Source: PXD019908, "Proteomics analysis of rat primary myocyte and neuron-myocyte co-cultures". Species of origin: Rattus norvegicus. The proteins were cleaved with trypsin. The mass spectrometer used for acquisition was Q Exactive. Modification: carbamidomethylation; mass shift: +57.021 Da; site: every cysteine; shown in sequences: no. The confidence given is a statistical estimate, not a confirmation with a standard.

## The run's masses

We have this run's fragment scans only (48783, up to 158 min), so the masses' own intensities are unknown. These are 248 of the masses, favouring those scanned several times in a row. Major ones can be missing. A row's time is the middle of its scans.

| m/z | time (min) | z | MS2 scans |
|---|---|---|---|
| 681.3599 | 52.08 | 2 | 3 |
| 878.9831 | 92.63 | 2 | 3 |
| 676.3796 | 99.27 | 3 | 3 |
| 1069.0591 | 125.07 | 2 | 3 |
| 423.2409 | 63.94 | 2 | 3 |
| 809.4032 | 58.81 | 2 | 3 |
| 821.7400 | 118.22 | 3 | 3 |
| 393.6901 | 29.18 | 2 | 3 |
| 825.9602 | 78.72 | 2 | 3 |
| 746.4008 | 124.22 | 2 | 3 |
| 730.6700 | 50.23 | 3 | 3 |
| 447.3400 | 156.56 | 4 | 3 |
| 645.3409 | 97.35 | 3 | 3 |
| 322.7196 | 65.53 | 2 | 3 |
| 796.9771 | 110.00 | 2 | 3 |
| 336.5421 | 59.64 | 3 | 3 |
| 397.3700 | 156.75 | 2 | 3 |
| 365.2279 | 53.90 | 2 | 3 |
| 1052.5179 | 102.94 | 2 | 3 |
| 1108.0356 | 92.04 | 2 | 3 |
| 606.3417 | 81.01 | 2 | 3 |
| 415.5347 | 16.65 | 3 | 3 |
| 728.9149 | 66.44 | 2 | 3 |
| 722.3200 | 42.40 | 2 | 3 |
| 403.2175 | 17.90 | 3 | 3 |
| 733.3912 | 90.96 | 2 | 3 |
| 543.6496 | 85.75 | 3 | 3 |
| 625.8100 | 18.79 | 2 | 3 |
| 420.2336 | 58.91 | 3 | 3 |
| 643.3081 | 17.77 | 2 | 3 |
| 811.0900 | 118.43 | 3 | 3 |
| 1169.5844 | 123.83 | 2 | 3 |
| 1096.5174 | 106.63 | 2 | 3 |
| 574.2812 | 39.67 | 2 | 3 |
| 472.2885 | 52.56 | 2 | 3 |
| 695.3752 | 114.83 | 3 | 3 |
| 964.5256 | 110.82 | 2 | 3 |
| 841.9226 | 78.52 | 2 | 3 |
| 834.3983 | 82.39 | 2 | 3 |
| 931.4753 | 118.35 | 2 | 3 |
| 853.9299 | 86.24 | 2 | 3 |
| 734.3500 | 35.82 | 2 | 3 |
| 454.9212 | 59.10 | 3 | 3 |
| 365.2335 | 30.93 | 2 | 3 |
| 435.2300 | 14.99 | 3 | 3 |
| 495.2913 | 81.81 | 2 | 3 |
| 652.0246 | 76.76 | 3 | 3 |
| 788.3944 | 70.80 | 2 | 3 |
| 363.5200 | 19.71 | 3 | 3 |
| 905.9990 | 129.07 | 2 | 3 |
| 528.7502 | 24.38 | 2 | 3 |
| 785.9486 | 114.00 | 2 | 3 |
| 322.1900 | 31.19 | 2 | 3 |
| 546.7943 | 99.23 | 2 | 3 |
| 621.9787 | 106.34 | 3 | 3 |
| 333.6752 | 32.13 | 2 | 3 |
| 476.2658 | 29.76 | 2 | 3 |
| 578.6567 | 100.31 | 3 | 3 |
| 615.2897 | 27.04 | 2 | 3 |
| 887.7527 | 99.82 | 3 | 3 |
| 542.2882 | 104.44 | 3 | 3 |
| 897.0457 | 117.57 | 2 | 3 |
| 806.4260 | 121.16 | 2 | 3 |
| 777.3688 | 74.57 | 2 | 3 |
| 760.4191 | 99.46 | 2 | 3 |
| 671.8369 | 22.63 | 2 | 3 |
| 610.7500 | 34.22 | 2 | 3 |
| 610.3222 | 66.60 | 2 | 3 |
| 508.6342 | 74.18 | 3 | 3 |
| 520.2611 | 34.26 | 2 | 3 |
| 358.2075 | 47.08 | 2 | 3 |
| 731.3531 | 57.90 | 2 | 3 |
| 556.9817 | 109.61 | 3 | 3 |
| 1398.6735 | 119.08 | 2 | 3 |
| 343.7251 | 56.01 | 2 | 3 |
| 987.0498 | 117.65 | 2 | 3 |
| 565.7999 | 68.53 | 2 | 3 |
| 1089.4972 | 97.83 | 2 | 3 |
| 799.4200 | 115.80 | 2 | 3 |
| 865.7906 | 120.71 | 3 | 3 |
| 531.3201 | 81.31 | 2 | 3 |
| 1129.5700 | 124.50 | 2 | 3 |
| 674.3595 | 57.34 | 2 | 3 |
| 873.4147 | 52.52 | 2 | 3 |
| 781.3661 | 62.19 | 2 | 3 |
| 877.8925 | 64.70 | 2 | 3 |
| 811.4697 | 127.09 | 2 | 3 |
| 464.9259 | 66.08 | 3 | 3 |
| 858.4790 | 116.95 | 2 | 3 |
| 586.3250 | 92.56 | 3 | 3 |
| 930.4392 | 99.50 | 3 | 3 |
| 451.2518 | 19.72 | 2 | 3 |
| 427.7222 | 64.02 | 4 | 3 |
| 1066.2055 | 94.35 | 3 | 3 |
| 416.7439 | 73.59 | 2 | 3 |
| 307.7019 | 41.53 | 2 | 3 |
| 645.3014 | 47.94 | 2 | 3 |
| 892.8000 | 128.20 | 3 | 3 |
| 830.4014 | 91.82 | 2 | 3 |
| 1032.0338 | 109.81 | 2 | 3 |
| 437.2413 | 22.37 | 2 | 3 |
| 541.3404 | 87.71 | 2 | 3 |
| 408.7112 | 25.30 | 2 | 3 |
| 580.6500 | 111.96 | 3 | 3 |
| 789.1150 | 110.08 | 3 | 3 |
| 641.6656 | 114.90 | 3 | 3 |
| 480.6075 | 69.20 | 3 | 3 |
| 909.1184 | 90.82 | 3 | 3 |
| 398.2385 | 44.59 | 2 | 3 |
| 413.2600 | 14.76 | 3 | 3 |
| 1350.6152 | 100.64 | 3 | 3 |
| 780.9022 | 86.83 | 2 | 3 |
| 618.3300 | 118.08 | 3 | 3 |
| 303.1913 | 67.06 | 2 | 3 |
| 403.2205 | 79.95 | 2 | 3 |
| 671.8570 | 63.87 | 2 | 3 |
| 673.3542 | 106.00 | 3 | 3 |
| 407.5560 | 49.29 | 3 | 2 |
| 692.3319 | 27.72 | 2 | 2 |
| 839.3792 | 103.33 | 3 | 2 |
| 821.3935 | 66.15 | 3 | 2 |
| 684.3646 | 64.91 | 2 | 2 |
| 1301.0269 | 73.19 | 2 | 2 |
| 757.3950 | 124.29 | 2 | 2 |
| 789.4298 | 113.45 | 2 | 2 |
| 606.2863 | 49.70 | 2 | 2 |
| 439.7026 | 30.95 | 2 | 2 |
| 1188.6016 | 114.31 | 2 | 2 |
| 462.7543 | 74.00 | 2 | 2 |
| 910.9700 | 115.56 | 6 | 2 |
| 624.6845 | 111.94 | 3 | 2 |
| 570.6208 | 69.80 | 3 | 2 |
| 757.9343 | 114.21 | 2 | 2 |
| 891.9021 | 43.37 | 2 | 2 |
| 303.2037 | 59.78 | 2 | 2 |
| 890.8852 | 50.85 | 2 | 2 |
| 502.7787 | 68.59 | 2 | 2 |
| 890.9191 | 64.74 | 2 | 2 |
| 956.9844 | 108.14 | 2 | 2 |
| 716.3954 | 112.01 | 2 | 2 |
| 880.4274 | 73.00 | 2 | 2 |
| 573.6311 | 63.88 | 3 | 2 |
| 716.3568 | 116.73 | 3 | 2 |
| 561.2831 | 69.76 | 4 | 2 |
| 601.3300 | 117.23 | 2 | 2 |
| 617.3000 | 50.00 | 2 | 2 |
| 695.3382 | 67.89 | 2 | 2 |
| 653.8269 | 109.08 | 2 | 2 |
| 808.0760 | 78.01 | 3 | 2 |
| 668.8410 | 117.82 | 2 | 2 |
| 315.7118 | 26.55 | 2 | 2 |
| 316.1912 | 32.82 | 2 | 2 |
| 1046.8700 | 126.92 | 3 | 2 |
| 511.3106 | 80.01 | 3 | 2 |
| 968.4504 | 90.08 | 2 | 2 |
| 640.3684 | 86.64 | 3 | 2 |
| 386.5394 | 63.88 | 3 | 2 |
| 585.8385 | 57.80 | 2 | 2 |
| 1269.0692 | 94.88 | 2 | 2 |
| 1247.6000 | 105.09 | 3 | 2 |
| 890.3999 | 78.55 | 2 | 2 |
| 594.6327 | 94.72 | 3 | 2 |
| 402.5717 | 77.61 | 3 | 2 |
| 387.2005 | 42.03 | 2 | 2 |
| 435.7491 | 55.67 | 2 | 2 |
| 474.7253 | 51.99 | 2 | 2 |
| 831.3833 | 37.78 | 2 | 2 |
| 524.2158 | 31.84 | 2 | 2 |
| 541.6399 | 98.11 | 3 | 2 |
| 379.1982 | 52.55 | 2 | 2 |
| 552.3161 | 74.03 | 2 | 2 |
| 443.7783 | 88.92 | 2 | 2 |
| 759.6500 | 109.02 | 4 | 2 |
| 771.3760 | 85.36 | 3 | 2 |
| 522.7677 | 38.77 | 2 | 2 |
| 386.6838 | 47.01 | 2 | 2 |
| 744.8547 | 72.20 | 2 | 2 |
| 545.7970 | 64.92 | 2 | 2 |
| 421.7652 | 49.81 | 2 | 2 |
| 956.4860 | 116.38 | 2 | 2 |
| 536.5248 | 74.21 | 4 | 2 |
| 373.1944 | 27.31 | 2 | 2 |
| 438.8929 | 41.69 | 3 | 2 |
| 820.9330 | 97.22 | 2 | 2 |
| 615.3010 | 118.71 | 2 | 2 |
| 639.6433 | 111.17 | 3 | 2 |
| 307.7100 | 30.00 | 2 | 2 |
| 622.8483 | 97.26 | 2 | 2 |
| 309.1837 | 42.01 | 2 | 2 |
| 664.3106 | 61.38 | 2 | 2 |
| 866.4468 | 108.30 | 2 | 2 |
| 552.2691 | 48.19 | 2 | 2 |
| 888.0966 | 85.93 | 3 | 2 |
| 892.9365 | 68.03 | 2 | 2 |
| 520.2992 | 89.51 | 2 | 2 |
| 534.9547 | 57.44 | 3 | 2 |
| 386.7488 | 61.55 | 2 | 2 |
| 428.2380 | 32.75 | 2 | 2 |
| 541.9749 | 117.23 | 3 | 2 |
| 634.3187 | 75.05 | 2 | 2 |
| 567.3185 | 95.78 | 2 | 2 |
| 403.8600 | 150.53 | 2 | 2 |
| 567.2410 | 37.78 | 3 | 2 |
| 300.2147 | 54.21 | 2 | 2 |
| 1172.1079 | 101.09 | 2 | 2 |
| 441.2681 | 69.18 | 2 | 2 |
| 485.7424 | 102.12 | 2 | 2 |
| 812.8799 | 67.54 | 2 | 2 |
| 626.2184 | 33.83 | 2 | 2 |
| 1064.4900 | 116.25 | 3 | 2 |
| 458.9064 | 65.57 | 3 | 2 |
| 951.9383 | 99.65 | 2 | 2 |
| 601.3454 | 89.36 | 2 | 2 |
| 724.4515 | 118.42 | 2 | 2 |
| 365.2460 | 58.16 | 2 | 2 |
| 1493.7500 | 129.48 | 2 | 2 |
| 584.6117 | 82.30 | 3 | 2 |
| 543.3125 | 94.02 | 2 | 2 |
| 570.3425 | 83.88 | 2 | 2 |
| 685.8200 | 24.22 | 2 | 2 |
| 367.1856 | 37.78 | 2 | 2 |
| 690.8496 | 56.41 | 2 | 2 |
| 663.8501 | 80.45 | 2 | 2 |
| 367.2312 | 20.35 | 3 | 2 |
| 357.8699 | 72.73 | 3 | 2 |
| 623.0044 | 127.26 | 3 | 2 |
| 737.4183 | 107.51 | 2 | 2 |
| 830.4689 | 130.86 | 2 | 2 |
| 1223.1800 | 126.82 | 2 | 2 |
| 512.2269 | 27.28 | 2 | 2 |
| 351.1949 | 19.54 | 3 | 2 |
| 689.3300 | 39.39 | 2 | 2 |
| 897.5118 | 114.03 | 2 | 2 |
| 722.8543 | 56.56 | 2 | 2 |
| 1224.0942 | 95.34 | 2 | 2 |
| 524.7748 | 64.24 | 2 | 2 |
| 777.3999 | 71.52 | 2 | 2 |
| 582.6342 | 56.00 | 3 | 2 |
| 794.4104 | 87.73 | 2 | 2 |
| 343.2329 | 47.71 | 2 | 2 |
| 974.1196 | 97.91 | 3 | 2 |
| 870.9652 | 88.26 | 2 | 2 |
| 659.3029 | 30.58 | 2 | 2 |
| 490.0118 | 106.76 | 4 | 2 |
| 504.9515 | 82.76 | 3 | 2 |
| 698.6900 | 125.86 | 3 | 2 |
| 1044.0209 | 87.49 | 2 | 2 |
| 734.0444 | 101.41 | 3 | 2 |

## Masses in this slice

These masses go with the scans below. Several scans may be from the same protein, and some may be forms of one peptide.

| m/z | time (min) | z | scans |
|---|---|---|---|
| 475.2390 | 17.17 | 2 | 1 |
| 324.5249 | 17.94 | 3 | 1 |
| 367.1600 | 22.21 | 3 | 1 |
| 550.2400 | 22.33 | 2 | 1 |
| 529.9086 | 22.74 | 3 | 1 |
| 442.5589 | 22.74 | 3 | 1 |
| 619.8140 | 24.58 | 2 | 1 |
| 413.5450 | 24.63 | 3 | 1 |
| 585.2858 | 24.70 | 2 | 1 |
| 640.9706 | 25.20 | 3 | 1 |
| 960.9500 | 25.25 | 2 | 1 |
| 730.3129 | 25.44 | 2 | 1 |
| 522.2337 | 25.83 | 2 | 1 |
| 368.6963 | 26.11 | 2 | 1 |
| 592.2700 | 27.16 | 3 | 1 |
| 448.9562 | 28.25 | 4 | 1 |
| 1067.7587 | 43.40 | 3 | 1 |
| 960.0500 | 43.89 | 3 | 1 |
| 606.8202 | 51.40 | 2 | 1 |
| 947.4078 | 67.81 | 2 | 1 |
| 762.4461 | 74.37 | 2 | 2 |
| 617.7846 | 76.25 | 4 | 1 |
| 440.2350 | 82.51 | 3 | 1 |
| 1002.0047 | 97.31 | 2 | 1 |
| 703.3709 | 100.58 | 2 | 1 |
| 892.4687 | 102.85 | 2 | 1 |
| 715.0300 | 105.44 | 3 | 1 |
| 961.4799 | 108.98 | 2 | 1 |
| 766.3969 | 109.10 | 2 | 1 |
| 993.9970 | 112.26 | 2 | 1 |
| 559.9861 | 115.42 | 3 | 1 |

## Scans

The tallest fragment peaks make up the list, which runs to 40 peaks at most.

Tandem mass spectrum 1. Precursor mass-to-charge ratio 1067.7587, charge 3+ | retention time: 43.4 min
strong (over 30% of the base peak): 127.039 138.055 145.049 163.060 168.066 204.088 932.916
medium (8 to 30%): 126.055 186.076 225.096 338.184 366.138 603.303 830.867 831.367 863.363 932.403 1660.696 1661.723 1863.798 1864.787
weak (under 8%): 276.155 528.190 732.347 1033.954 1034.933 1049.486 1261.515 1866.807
Possible sequences:
- SHIN(+1540.53)CSVMEPTEEK - good, 90%
Protein: Dipeptidyl peptidase 1 (Ctsc, P80067)
Marked peaks: {"138.055": "HexNAc fragment", "168.066": "HexNAc-2H2O", "186.076": "HexNAc-H2O", "204.088": "HexNAc", "225.096": "b2", "276.155": "y2", "338.184": "b3", "366.138": "HexHexNAc", "528.190": "Hex2HexNAc", "603.303": "y5", "732.347": "y6", "830.867": "Y0^2", "831.367": "Y0^2+i", "932.403": "Y1^2", "1033.954": "Y2^2", "1049.486": "y9", "1863.798": "Y1", "1864.787": "Y1+i"}

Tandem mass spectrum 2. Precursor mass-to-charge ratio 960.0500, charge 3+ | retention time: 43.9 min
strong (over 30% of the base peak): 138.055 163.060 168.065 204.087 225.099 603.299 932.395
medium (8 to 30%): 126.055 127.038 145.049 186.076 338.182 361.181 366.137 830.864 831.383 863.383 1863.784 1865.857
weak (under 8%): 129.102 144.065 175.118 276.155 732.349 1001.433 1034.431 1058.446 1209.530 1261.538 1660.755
Possible sequences:
- SHINCSVMEPTEEK with an N-glycan of about 1216 Da, composition not settled, taking the precursor as the M+1 isotope peak - good, 90%
Protein: Dipeptidyl peptidase 1 (Ctsc, P80067)
Marked peaks: {"129.102": "y1-H2O", "138.055": "HexNAc fragment", "144.065": "HexNAc fragment", "168.065": "HexNAc-2H2O", "186.076": "HexNAc-H2O", "204.087": "HexNAc", "225.099": "b2", "276.155": "y2", "338.182": "b3", "366.137": "HexHexNAc", "603.299": "y5", "732.349": "y6", "830.864": "Y0^2", "863.383": "y7", "932.395": "Y1^2", "1058.446": "b9", "1209.530": "y10", "1660.755": "Y0", "1863.784": "Y1"}

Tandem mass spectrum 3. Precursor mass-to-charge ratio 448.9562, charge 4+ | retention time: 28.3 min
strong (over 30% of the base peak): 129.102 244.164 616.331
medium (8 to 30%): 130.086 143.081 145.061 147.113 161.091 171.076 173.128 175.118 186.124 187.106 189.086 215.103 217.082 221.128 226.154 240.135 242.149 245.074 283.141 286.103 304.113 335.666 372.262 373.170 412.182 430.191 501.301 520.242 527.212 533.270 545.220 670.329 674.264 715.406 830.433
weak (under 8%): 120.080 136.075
Possible sequences:
- DGKEDETSTDVDEKPK - firm, 99%
Protein: Monocarboxylate transporter 1 (Slc16a1, P53987)
Marked peaks: {"129.102": "y1-H2O", "130.086": "y1-NH3", "145.061": "a2", "147.113": "y1", "161.091": "internal TS-CO", "171.076": "internal TS-H2O", "186.124": "internal GK", "187.106": "internal DV-CO", "189.086": "internal TS", "215.103": "internal DV", "217.082": "internal TD", "226.154": "y2-H2O", "242.149": "y4-H2O^2", "244.164": "y2", "283.141": "b3-H2O", "286.103": "internal STD-H2O", "304.113": "internal STD", "372.262": "y3", "373.170": "internal KED", "412.182": "b4-H2O", "430.191": "b4", "501.301": "y4", "527.212": "b5-H2O", "545.220": "b5", "616.331": "y5", "674.264": "b6", "715.406": "y6", "830.433": "y7"}

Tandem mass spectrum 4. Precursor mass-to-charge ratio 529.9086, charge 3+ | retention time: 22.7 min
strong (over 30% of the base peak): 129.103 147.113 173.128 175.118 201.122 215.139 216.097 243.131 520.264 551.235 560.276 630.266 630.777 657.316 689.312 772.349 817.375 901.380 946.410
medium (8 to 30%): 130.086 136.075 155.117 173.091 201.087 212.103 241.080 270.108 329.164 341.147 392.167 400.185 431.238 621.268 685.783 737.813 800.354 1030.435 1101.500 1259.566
Possible sequences:
- LSQGTAEEDHGCRK - firm, 99%
Protein: C-type mannose receptor 2 (Mrc2, Q4TU93)
Marked peaks: {"129.103": "y1-H2O", "130.086": "y1-NH3", "147.113": "y1", "173.091": "internal TA", "173.128": "a2", "201.087": "internal AE", "201.122": "b2", "216.097": "internal SQ", "329.164": "y5^2", "520.264": "y4", "551.235": "y9^2", "621.268": "y11-H2O^2", "630.266": "y11^2", "657.316": "y5", "685.783": "y12-NH3^2", "737.813": "y13^2", "772.349": "y6", "901.380": "y7", "1030.435": "y8", "1259.566": "y11"}

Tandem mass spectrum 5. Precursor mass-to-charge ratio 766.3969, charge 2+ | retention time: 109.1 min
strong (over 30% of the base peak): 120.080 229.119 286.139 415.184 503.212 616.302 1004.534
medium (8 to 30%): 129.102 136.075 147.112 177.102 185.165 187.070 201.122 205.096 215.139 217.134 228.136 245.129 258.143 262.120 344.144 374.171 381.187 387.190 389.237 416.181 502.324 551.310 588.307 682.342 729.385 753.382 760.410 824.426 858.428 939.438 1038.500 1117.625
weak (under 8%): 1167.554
Possible sequences:
- ADVEIPFEEILEK - firm, 99%
Protein: Wolframin ER transmembrane glycoprotein (Wfs1, E9PT53)
Marked peaks: {"120.080": "Imm-F", "129.102": "y1-H2O", "147.112": "y1", "187.070": "b2", "201.122": "internal VE-CO", "217.134": "internal PF-CO", "229.119": "internal VE", "245.129": "internal PF", "258.143": "a3", "286.139": "b3", "344.144": "internal DVE", "374.171": "internal PFE", "387.190": "a4", "389.237": "y3", "415.184": "b4", "502.324": "y4", "503.212": "internal PFEE", "616.302": "internal PFEEI", "729.385": "internal PFEEIL", "760.410": "y6", "1004.534": "y8", "1117.625": "y9"}

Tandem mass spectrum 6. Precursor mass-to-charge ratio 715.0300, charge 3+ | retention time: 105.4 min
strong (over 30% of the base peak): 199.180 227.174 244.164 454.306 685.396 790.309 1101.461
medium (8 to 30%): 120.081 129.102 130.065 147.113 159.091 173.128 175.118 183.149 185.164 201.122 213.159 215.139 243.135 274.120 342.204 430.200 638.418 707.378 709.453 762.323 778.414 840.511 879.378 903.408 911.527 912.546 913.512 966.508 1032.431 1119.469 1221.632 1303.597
Possible sequences:
- RGTDECAIESIAMAAIPIPK - firm, 99%
Protein: Dipeptidyl peptidase 1 (Ctsc, P80067)
Marked peaks: {"129.102": "y1-H2O", "147.113": "y1", "173.128": "internal SI-CO", "201.122": "internal SI", "244.164": "y2", "274.120": "internal AMA", "430.200": "b4", "454.306": "y4", "638.418": "y6", "709.453": "y7", "790.309": "b7", "840.511": "y8", "903.408": "b8", "911.527": "y9", "1032.431": "b9", "1101.461": "b10-H2O", "1119.469": "b10", "1303.597": "b12"}

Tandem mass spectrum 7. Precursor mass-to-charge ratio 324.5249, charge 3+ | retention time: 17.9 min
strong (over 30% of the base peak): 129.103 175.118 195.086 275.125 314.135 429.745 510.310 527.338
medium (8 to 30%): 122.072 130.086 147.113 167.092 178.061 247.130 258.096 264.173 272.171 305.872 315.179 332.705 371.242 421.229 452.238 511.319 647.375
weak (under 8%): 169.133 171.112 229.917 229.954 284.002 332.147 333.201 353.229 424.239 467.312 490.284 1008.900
Possible sequences:
- LGHHPVRR - firm, 99%
Protein: Complement C1r subcomponent (C1r, B5DEH7)
Marked peaks: {"167.092": "internal GH-CO", "171.112": "b2", "175.118": "y1", "195.086": "internal GH", "247.130": "internal HH-CO", "264.173": "y4^2", "275.125": "internal HH", "332.147": "internal GHH", "332.705": "y5^2", "353.229": "internal PVR", "421.229": "y7-NH3^2", "429.745": "y7^2", "490.284": "internal HPVR", "510.310": "y4-NH3", "527.338": "y4", "647.375": "y5-NH3"}

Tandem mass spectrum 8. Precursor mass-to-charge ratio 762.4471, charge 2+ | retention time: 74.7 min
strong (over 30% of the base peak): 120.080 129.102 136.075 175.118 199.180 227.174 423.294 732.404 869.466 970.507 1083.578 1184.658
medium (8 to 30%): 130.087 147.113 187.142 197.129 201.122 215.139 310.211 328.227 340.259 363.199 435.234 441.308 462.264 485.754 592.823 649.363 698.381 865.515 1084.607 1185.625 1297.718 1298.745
Possible sequences:
- LILTLTHGNVVSTR - firm, 99%
Protein: Fatty acid-binding protein, heart (Fabp3, P07483)
Marked peaks: {"175.118": "y1", "187.142": "internal LT-CO", "197.129": "internal LT-H2O", "199.180": "a2", "215.139": "internal LT", "227.174": "b2", "340.259": "b3", "363.199": "y3", "423.294": "b4-H2O", "435.234": "y8^2", "441.308": "b4", "462.264": "y4", "485.754": "y9^2", "592.823": "y11^2", "649.363": "y12^2", "732.404": "y7", "869.466": "y8", "970.507": "y9", "1083.578": "y10", "1184.658": "y11", "1297.718": "y12"}

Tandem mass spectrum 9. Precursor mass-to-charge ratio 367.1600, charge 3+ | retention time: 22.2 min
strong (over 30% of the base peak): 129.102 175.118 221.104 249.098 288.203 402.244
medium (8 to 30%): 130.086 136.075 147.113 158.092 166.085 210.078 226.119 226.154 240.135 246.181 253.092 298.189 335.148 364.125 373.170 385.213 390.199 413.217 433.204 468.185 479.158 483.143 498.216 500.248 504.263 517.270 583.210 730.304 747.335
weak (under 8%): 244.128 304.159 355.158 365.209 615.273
Possible sequences:
- SQHDDDNIR - good, 90%
Protein: C-type mannose receptor 2 (Mrc2, Q4TU93)
Marked peaks: {"158.092": "y1-NH3", "175.118": "y1", "253.092": "internal HD", "288.203": "y2", "335.148": "b3-H2O", "385.213": "y3-NH3", "402.244": "y3", "468.185": "b4", "483.143": "internal HDDD", "498.216": "y8-NH3^2", "500.248": "y4-NH3", "517.270": "y4", "583.210": "b5", "615.273": "y5-NH3", "730.304": "y6-NH3", "747.335": "y6"}

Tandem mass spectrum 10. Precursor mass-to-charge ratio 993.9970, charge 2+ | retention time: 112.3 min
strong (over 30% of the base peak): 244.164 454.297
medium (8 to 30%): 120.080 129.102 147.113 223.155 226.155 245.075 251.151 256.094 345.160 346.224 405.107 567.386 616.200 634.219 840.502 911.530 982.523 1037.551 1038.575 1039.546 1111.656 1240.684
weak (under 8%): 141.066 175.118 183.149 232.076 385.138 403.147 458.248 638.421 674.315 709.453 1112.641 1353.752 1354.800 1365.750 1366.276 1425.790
Compared with scan 6, the neutral mass is about 156.09 Da lighter. The peaks in common include that scan's y1, y2, y4, y6, y7, y8 and y9. Moved by the same mass: scan 6's b7 to 634.219 (b6 here).
Possible sequences:
- GTDECAIESIAMAAIPIPK - firm, 99%
Protein: Dipeptidyl peptidase 1 (Ctsc, P80067)
Marked peaks: {"129.102": "y1-H2O", "141.066": "b2-H2O", "147.113": "y1", "226.155": "y2-H2O", "232.076": "internal CA", "244.164": "y2", "245.075": "internal DE", "256.094": "b3-H2O", "345.160": "internal CAI", "385.138": "b4-H2O", "403.147": "b4", "405.107": "internal DEC", "454.297": "y4", "567.386": "y5", "616.200": "b6-H2O", "634.219": "b6", "638.421": "y6", "709.453": "y7", "840.502": "y8", "911.530": "y9", "1111.656": "y11", "1240.684": "y12"}

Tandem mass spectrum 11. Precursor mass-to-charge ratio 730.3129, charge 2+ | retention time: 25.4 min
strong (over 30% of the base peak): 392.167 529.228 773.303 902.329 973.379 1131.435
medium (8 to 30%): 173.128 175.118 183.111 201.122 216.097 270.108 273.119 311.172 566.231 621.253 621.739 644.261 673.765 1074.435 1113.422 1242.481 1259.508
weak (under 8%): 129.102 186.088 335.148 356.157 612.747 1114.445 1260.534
Against scan 4, this peptide measures about 128.09 Da lighter. Recurring here: that scan's b2. Moved by the same mass: that scan's y4 to 392.167 (y3 here), y5 to 529.228 (y4 here), y6 to 644.261 (y5 here), y7 to 773.303 (y6 here), y8 to 902.329 (y7 here).
Possible sequences:
- LSQGTAEEDHGCR - firm, 99%
Protein: C-type mannose receptor 2 (Mrc2, Q4TU93)
Marked peaks: {"173.128": "a2", "175.118": "y1", "183.111": "b2-H2O", "186.088": "internal QG", "201.122": "b2", "216.097": "internal SQ", "273.119": "internal SQG", "311.172": "b3-H2O", "335.148": "y2", "392.167": "y3", "529.228": "y4", "566.231": "y10^2", "621.253": "y11-H2O^2", "621.739": "y11-NH3^2", "644.261": "y5", "673.765": "y12^2", "773.303": "y6", "902.329": "y7", "973.379": "y8", "1074.435": "y9", "1113.422": "y10-H2O", "1131.435": "y10", "1242.481": "y11-NH3", "1259.508": "y11"}

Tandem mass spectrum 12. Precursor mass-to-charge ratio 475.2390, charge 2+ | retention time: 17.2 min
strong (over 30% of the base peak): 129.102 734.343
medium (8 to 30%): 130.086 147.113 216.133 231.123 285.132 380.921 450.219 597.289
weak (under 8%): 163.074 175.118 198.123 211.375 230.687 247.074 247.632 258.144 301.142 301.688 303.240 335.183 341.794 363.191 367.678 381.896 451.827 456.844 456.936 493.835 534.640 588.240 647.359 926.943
Possible sequences:
- SKHFSSEK - firm, 99%
Protein: Monocarboxylate transporter 1 (Slc16a1, P53987)
Marked peaks: {"129.102": "y1-H2O", "130.086": "y1-NH3", "147.113": "y1", "198.123": "b2-H2O", "216.133": "b2", "258.144": "y2-H2O", "285.132": "internal HF", "335.183": "b3-H2O", "363.191": "y3", "367.678": "y6^2", "450.219": "y4", "597.289": "y5", "734.343": "y6"}

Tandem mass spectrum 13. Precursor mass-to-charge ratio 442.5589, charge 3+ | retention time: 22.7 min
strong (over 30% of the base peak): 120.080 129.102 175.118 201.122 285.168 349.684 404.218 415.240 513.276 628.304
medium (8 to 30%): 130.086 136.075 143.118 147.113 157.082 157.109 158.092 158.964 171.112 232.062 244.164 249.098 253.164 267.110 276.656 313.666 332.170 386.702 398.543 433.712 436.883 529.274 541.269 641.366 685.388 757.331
Possible sequences:
- DLRQDEHTRR - good, 90%
Protein: a variant or close relative of Transforming protein RhoA (Rhoa, P61589)
Marked peaks: {"157.109": "y1-H2O", "158.092": "y1-NH3", "175.118": "y1", "201.122": "a2", "249.098": "internal EH-H2O", "267.110": "internal EH", "276.656": "y4-NH3^2", "285.168": "y4^2", "349.684": "y5^2", "404.218": "y9^3", "415.240": "y3-NH3", "436.883": "parent-NH3^3", "513.276": "b4", "628.304": "b5"}

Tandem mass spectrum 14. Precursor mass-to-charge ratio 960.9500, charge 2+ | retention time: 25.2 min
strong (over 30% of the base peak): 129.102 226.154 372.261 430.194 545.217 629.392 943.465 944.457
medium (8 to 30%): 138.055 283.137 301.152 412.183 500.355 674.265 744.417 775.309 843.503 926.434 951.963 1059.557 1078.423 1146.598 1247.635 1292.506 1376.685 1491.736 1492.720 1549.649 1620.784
Against scan 3, this peptide measures about 128.09 Da heavier. Recurring here: scan 3's b4, b5 and b6. Moved by the same mass: scan 3's y2 to 372.261 (y3 here), y3 to 500.355 (y4 here), y4 to 629.392 (y5 here), y5 to 744.417 (y6 here), y6 to 843.503 (y7 here).
Possible sequences:
- DGKEDETSTDVDEKPKK - firm, 99%
Protein: Monocarboxylate transporter 1 (Slc16a1, P53987)
Marked peaks: {"129.102": "y1-H2O", "226.154": "internal KP", "283.137": "b3-H2O", "301.152": "b3", "372.261": "y3", "412.183": "b4-H2O", "430.194": "b4", "500.355": "y4", "545.217": "b5", "629.392": "y5", "674.265": "b6", "744.417": "y6", "775.309": "b7", "843.503": "y7", "951.963": "parent-H2O^2", "1059.557": "y9", "1078.423": "b10", "1146.598": "y10", "1247.635": "y11", "1292.506": "b12", "1376.685": "y12", "1491.736": "y13", "1549.649": "b14", "1620.784": "y14"}

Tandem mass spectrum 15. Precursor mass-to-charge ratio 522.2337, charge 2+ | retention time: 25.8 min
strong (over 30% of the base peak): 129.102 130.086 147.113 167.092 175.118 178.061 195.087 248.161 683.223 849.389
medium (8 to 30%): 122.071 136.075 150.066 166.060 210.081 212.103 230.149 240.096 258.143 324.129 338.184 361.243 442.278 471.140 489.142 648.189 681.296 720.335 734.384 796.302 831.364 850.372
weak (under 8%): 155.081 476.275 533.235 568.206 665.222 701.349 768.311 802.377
Possible sequences:
- GHEEDDITK - firm, 99%
Protein: Wolframin ER transmembrane glycoprotein (Wfs1, E9PT53)
Marked peaks: {"129.102": "y1-H2O", "130.086": "y1-NH3", "147.113": "y1", "167.092": "a2", "195.087": "b2", "230.149": "y2-H2O", "248.161": "y2", "324.129": "b3", "361.243": "y3", "476.275": "y4", "489.142": "internal EEDD", "568.206": "b5", "665.222": "b6-H2O", "683.223": "b6", "720.335": "y6", "768.311": "a7", "796.302": "b7", "831.364": "y7-H2O", "849.389": "y7"}

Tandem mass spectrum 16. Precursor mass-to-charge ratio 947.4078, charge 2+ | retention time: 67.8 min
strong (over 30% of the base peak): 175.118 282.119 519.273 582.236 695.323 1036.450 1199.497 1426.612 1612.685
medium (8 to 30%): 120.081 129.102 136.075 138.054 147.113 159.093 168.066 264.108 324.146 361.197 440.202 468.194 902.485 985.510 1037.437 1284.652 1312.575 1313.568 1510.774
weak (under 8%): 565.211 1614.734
Possible sequences:
- SGHWNIYGSEEDLCAR - good, 90%
Protein: C-type mannose receptor 2 (Mrc2, Q4TU93)
Marked peaks: {"136.075": "Imm-Y", "159.093": "Imm-W", "175.118": "y1", "264.108": "b3-H2O", "282.119": "b3", "324.146": "internal HW", "440.202": "a4", "468.194": "b4", "519.273": "y4", "565.211": "b5-NH3", "582.236": "b5", "695.323": "b6", "1036.450": "y9", "1199.497": "y10", "1312.575": "y11", "1313.568": "y11+i", "1426.612": "y12", "1612.685": "y13"}

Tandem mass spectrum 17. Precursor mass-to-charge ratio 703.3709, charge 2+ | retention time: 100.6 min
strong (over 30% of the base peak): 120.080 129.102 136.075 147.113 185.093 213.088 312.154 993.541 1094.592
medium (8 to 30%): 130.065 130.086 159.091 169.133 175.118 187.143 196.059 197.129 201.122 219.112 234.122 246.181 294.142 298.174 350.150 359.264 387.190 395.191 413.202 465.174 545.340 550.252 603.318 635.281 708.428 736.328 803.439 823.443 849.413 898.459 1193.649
Possible sequences:
- DPVTGLDYWIVK - firm, 99%
Protein: Dipeptidyl peptidase 1 (Ctsc, P80067)
Marked peaks: {"129.102": "y1-H2O", "130.086": "y1-NH3", "136.075": "Imm-Y", "147.113": "y1", "159.091": "Imm-W", "169.133": "internal PV-CO", "185.093": "a2", "197.129": "internal PV", "201.122": "internal VT", "213.088": "b2", "246.181": "y2", "294.142": "b3-H2O", "298.174": "internal PVT", "312.154": "b3", "350.150": "internal YW", "359.264": "y3", "387.190": "internal TGLD", "395.191": "b4-H2O", "413.202": "b4", "465.174": "internal DYW", "545.340": "y4", "823.443": "y6", "993.541": "y8", "1094.592": "y9", "1193.649": "y10"}

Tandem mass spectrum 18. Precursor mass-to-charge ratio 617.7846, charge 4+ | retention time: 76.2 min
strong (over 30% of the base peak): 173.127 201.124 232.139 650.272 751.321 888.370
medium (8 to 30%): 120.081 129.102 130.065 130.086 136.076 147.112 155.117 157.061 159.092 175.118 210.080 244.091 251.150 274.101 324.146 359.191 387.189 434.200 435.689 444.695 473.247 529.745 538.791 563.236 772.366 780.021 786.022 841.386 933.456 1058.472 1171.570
Possible sequences:
- LSSDQEQHWWIGLHTSESDGR - firm, 99%
Protein: C-type mannose receptor 2 (Mrc2, Q4TU93)
Marked peaks: {"159.092": "Imm-W", "173.127": "a2", "175.118": "y1", "201.124": "b2", "232.139": "y2", "244.091": "internal DQ", "251.150": "internal LH", "324.146": "internal HW", "434.200": "y4", "435.689": "y8-H2O^2", "444.695": "y8^2", "529.745": "y10^2", "563.236": "y5", "650.272": "y6", "751.321": "y7", "772.366": "y13^2", "888.370": "y8", "1058.472": "y10", "1171.570": "y11"}

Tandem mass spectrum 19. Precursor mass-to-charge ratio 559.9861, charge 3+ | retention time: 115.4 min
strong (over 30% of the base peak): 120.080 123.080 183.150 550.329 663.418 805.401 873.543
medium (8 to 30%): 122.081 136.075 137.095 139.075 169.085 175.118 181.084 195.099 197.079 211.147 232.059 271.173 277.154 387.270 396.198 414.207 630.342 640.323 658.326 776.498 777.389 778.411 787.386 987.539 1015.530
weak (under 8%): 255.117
Possible sequences:
- EQRPFFPILYVIR - firm, 99%
Protein: SEC24 homolog A, COPII coat complex component (Sec24a, D3ZZA8)
Marked peaks: {"120.080": "Imm-F", "136.075": "Imm-Y", "175.118": "y1", "271.173": "y2-NH3", "277.154": "internal LY", "387.270": "y3", "396.198": "b3-H2O", "414.207": "b3", "550.329": "y4", "640.323": "b5-H2O", "658.326": "b5", "663.418": "y5", "776.498": "y6", "787.386": "b6-H2O", "805.401": "b6", "873.543": "y7", "987.539": "a8", "1015.530": "b8"}

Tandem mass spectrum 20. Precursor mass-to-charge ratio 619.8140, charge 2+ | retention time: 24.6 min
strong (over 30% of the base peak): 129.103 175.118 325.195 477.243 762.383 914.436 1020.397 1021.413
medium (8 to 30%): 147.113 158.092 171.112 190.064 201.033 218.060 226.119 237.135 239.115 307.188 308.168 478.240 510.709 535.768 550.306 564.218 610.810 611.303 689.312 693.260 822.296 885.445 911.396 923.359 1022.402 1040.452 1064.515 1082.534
Possible sequences:
- APRPQPDSSAGR - good, 90%
Protein: Wolframin ER transmembrane glycoprotein (Wfs1, E9PT53)
Marked peaks: {"158.092": "y1-NH3", "175.118": "y1", "226.119": "internal PQ", "307.188": "b3-H2O", "308.168": "b3-NH3", "325.195": "b3", "477.243": "y5", "535.768": "y10^2", "550.306": "b5", "610.810": "parent-H2O^2", "611.303": "parent-NH3^2", "689.312": "y7", "762.383": "b7", "914.436": "y9", "1064.515": "b11"}
Another precursor seems to contribute: GCPTEEGCGDR (2+, m/z 619.23): b2 218.060, y5 564.218, y6 693.260, y7 822.296, y9 1020.397

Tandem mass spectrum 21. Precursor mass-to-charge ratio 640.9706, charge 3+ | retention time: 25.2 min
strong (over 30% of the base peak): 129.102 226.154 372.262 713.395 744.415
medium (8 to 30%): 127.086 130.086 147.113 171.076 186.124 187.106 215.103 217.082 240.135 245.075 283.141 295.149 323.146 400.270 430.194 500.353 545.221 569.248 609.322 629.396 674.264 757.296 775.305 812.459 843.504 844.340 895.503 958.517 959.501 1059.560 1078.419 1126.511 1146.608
Same neutral mass as scan 14, in a different charge state and at about the same time. Recurring here: scan 14's b10, y3, y4, y5, y6, y7, y9 and y10.
Possible sequences:
- DGKEDETSTDVDEKPKK - firm, 99%
Protein: Monocarboxylate transporter 1 (Slc16a1, P53987)
Marked peaks: {"129.102": "y1-H2O", "130.086": "y1-NH3", "147.113": "y1", "186.124": "internal GK", "187.106": "internal DV-CO", "215.103": "internal DV", "217.082": "internal TD", "226.154": "internal KP", "245.075": "internal ED", "283.141": "b3-H2O", "372.262": "y3", "430.194": "b4", "500.353": "y4", "545.221": "b5", "629.396": "y5", "674.264": "b6", "744.415": "y6", "757.296": "b7-H2O", "775.305": "b7", "843.504": "y7", "844.340": "b8-H2O", "958.517": "y8", "1059.560": "y9", "1078.419": "b10", "1146.608": "y10"}
Another precursor seems to contribute: GAGHM(+15.99)VPTDKPR (2+, m/z 641.32): b4 323.146, y3 400.270, b6 569.248, y6 713.395, y7 812.459, y8 959.501

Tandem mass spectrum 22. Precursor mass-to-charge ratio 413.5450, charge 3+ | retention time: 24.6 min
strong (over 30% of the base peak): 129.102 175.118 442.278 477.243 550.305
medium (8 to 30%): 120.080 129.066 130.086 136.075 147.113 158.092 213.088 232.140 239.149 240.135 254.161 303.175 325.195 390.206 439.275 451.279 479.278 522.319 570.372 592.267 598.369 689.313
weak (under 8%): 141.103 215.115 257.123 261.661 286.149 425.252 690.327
The same neutral mass as scan 20, in a different charge state and at about the same time. Shared peaks include that scan's b3, b5, y1, y5 and y7.
Possible sequences:
- APRPQPDSSAGR - firm, 99%
Protein: Wolframin ER transmembrane glycoprotein (Wfs1, E9PT53)
Marked peaks: {"129.066": "internal AG", "141.103": "a2", "158.092": "y1-NH3", "175.118": "y1", "215.115": "y2-NH3", "232.140": "y2", "254.161": "internal PR", "286.149": "y3-NH3", "303.175": "y3", "325.195": "b3", "390.206": "y4", "477.243": "y5", "550.305": "b5", "592.267": "y6", "689.313": "y7"}

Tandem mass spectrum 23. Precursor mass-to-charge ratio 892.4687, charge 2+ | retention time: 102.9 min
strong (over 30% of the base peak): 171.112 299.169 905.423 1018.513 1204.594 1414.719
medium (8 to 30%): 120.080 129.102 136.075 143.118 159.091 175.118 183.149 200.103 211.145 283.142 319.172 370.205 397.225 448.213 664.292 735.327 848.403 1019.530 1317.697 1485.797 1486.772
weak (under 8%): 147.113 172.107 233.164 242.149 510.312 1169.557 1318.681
Possible sequences:
- GLQAPLWIGLASEEGSR - firm, 99%
Protein: C-type mannose receptor 2 (Mrc2, Q4TU93)
Marked peaks: {"143.118": "a2", "159.091": "Imm-W", "171.112": "b2", "172.107": "internal QA-CO", "175.118": "y1", "183.149": "internal PL-CO", "200.103": "internal QA", "211.145": "internal PL", "242.149": "internal LQ", "299.169": "b3", "319.172": "y3", "370.205": "b4", "448.213": "y4", "664.292": "y6", "735.327": "y7", "848.403": "y8", "905.423": "y9", "1018.513": "y10", "1204.594": "y11", "1317.697": "y12", "1414.719": "y13", "1485.797": "y14"}

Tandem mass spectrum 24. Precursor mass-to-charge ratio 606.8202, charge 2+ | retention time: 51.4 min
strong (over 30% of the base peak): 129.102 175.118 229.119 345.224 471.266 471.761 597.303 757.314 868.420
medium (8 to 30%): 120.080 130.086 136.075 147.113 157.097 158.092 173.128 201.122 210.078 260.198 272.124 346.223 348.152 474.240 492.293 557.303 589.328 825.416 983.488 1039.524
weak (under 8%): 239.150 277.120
Possible sequences:
- GVDVREPDIGR - firm, 98%
Protein: C-type mannose receptor 2 (Mrc2, Q4TU93)
Marked peaks: {"129.102": "a2", "157.097": "b2", "158.092": "y1-NH3", "175.118": "y1", "201.122": "internal DI-CO", "229.119": "internal DI", "272.124": "b3", "345.224": "y3", "471.266": "y8^2", "557.303": "y5", "825.416": "y7-NH3", "868.420": "b8", "1039.524": "y9-NH3"}

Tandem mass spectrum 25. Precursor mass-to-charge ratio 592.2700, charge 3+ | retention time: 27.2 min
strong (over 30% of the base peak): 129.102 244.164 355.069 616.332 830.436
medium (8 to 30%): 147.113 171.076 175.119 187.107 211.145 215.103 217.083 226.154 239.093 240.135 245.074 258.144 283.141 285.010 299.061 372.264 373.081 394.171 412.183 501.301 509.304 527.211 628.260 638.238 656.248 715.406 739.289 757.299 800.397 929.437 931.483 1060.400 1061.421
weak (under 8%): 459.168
Compared with scan 3, the neutral mass is about 18.01 Da lighter. Shared peaks include that scan's y1, y2, y3, y4, y5, y6 and y7. Moved by the same mass: scan 3's b4 to 412.183, b5 to 527.211, b6 to 656.248.
Possible sequences:
- D(-18.01)GKEDETSTDVDEKPK - fair, 80%
- DGKED(-18.01)ETSTDVDEKPK - speculative, 5%
Protein: Monocarboxylate transporter 1 (Slc16a1, P53987)
Marked peaks for the first candidate: {"129.102": "y1-H2O", "147.113": "y1", "187.107": "internal DV-CO", "215.103": "internal DV", "217.083": "internal TD", "226.154": "y2-H2O", "240.135": "internal KE-H2O", "244.164": "y2", "258.144": "internal KE", "283.141": "b3", "372.264": "y3", "394.171": "b4-H2O", "412.183": "b4", "501.301": "y4", "527.211": "b5", "616.332": "y5", "628.260": "a6", "638.238": "b6-H2O", "656.248": "b6", "715.406": "y6", "739.289": "b7-H2O", "757.299": "b7", "830.436": "y7", "931.483": "y8", "1060.400": "b10"}

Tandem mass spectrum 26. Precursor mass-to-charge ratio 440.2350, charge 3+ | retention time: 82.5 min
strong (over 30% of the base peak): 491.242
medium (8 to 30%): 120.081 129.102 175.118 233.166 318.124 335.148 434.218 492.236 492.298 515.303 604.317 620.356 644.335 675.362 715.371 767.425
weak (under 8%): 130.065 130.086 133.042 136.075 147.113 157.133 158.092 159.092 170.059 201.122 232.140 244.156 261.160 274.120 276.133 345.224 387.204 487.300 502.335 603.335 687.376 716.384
Possible sequences:
- KSWIEALGVCR - firm, 99%
Protein: C-type mannose receptor 2 (Mrc2, Q4TU93)
Marked peaks: {"133.042": "Imm-C(cam)", "158.092": "y1-NH3", "159.092": "Imm-W", "175.118": "y1", "318.124": "y2-NH3", "335.148": "y2", "387.204": "internal SWI", "434.218": "y3", "487.300": "a4", "491.242": "y4", "515.303": "b4", "604.317": "y5", "644.335": "b5", "675.362": "y6", "687.376": "a6", "715.371": "b6"}

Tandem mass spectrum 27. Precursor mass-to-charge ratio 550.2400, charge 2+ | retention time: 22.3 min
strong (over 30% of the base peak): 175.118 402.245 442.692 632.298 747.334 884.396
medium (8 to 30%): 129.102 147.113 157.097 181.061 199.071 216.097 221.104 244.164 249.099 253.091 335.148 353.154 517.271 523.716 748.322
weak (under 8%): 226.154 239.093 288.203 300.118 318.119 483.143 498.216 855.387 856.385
The same neutral mass as scan 9, at another charge and at about the same time. The peaks in common include scan 9's y1, y2, y3, y4 and y6.
Possible sequences:
- SQHDDDNIR - firm, 99%
Protein: C-type mannose receptor 2 (Mrc2, Q4TU93)
Marked peaks: {"175.118": "y1", "199.071": "b2-NH3", "216.097": "b2", "253.091": "internal HD", "288.203": "y2", "335.148": "b3-H2O", "353.154": "b3", "402.245": "y3", "442.692": "y7^2", "483.143": "internal HDDD", "498.216": "y8-NH3^2", "517.271": "y4", "632.298": "y5", "747.334": "y6", "884.396": "y7"}

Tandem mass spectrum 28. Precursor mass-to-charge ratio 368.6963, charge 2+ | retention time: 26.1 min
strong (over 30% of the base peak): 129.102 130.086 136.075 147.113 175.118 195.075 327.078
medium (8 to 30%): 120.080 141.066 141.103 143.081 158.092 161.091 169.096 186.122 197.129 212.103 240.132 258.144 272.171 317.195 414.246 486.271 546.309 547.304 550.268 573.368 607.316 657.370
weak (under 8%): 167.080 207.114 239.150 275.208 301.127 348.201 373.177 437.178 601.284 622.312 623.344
Possible sequences: no peptide assigned

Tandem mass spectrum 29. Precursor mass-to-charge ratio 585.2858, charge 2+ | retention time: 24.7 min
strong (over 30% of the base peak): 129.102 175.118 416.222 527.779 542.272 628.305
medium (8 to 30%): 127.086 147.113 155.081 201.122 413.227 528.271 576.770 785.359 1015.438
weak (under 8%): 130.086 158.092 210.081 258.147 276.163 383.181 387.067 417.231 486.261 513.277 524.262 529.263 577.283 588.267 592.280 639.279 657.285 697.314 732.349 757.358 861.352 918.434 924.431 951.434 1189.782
Against scan 13, the neutral mass is about 156.10 Da lighter. The peaks in common include that scan's b4, b5 and y1.
Possible sequences:
- DLRQDEHTR - firm, 99%
Protein: a variant or close relative of Transforming protein RhoA (Rhoa, P61589)
Marked peaks: {"158.092": "y1-NH3", "175.118": "y1", "201.122": "a2", "276.163": "y2", "413.227": "y3", "513.277": "b4", "524.262": "y4-H2O", "527.779": "y8^2", "542.272": "y4", "576.770": "parent-NH3^2", "628.305": "b5", "639.279": "y5-H2O", "657.285": "y5", "757.358": "b6", "785.359": "y6", "924.431": "y7-NH3"}

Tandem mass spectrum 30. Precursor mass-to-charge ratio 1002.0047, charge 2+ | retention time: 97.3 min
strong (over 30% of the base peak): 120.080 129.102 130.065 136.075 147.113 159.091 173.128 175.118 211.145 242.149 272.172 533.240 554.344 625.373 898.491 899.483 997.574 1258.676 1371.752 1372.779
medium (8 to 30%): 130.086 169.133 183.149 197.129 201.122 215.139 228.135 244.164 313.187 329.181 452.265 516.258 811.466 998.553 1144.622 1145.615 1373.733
Possible sequences:
- WSDGSVINFVSWAPGKPR - firm, 99%
Protein: C-type mannose receptor 2 (Mrc2, Q4TU93)
Marked peaks: {"120.080": "Imm-F", "159.091": "Imm-W", "175.118": "y1", "228.135": "internal IN", "272.172": "y2", "554.344": "y5", "625.373": "y6", "811.466": "y7", "898.491": "y8", "997.574": "y9", "1144.622": "y10", "1258.676": "y11", "1371.752": "y12"}

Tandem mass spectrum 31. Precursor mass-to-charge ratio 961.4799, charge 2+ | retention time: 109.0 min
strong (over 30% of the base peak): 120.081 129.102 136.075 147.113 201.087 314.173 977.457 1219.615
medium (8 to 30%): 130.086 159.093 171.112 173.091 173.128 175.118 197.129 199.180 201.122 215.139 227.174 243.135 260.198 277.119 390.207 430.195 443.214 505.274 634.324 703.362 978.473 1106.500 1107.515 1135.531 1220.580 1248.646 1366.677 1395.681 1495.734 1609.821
Possible sequences:
- AELLEFLESQQENMIK - firm, 99%
Protein: DnaJ heat shock protein family (Hsp40) member C13 (Dnajc13, A0A8I6AFJ7)
Marked peaks: {"120.081": "Imm-F", "129.102": "y1-H2O", "130.086": "y1-NH3", "147.113": "y1", "173.091": "a2", "199.180": "internal LL-CO", "201.087": "b2", "215.139": "internal EL-CO", "227.174": "internal LL", "243.135": "internal EL", "260.198": "y2", "277.119": "internal EF", "314.173": "b3", "505.274": "y4", "634.324": "y5", "703.362": "b6", "977.457": "y8", "1106.500": "y9", "1219.615": "y10", "1366.677": "y11", "1495.734": "y12"}

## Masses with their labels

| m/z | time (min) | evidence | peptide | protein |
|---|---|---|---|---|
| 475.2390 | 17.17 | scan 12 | SKHFSSEK | Slc16a1 |
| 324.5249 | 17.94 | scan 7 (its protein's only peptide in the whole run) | LGHHPVRR | C1r (rests on one peptide) |
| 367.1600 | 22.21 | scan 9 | SQHDDDNIR | Mrc2 |
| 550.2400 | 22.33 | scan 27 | SQHDDDNIR | Mrc2 |
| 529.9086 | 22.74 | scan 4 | LSQGTAEEDHGCRK | Mrc2 |
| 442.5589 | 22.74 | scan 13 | DLRQDEHTRR | a variant or close relative of Rhoa |
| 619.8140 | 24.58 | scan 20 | APRPQPDSSAGR | Wfs1 |
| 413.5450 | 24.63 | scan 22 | APRPQPDSSAGR | Wfs1 |
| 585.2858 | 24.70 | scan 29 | DLRQDEHTR | a variant or close relative of Rhoa |
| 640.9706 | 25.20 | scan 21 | DGKEDETSTDVDEKPKK | Slc16a1 |
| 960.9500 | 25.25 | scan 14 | DGKEDETSTDVDEKPKK | Slc16a1 |
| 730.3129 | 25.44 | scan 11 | LSQGTAEEDHGCR | Mrc2 |
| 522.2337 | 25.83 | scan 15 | GHEEDDITK | Wfs1 |
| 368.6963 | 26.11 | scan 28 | not assigned | - |
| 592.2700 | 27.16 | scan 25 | D(-18.01)GKEDETSTDVDEKPK (site uncertain) | Slc16a1 |
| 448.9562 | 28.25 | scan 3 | DGKEDETSTDVDEKPK | Slc16a1 |
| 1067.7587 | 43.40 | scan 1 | SHIN(+1540.53)CSVMEPTEEK | Ctsc |
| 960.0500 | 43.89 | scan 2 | SHINCSVMEPTEEK, glycosylated (about 1216 Da of glycan, composition uncertain), taking the precursor as the M+1 isotope peak | Ctsc |
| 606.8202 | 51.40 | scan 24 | GVDVREPDIGR | Mrc2 |
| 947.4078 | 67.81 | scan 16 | SGHWNIYGSEEDLCAR | Mrc2 |
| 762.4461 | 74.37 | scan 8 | LILTLTHGNVVSTR | Fabp3 |
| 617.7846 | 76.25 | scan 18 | LSSDQEQHWWIGLHTSESDGR | Mrc2 |
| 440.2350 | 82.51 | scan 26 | KSWIEALGVCR | Mrc2 |
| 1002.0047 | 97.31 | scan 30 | WSDGSVINFVSWAPGKPR | Mrc2 |
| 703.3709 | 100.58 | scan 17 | DPVTGLDYWIVK | Ctsc |
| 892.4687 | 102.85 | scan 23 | GLQAPLWIGLASEEGSR | Mrc2 |
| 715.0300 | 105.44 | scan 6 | RGTDECAIESIAMAAIPIPK | Ctsc |
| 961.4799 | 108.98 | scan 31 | AELLEFLESQQENMIK | Dnajc13 |
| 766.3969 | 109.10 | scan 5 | ADVEIPFEEILEK | Wfs1 |
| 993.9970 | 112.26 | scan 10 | GTDECAIESIAMAAIPIPK | Ctsc |
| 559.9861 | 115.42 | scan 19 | EQRPFFPILYVIR | Sec24a |

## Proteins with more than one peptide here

- Scans 1, 2, 6, 10 and 17: 4 peptides of Dipeptidyl peptidase 1 (Ctsc, P80067). These scans cover residues 50-63, 414-425 and 442-461 of its 462 residues.
- Scans 3, 12, 14, 21 and 25: 3 peptides of Monocarboxylate transporter 1 (Slc16a1, P53987). These scans cover residues 283-290 and 453-469 of its 494 residues.
- Scans 4, 9, 11, 16, 18, 23, 24, 26, 27 and 30: 9 peptides of C-type mannose receptor 2 (Mrc2, Q4TU93). These scans cover residues 154-169, 509-522, 694-704, 774-782, 812-822, 878-898, 901-918 and 1177-1193 of its 1480 residues.
- Scans 5, 15, 20 and 22: 3 peptides of Wolframin ER transmembrane glycoprotein (Wfs1, E9PT53). These scans cover residues 96-107, 136-148 and 845-853 of its 943 residues.
- Scans 13 and 29: 2 peptides of Transforming protein RhoA (Rhoa, P61589) or of its close relatives.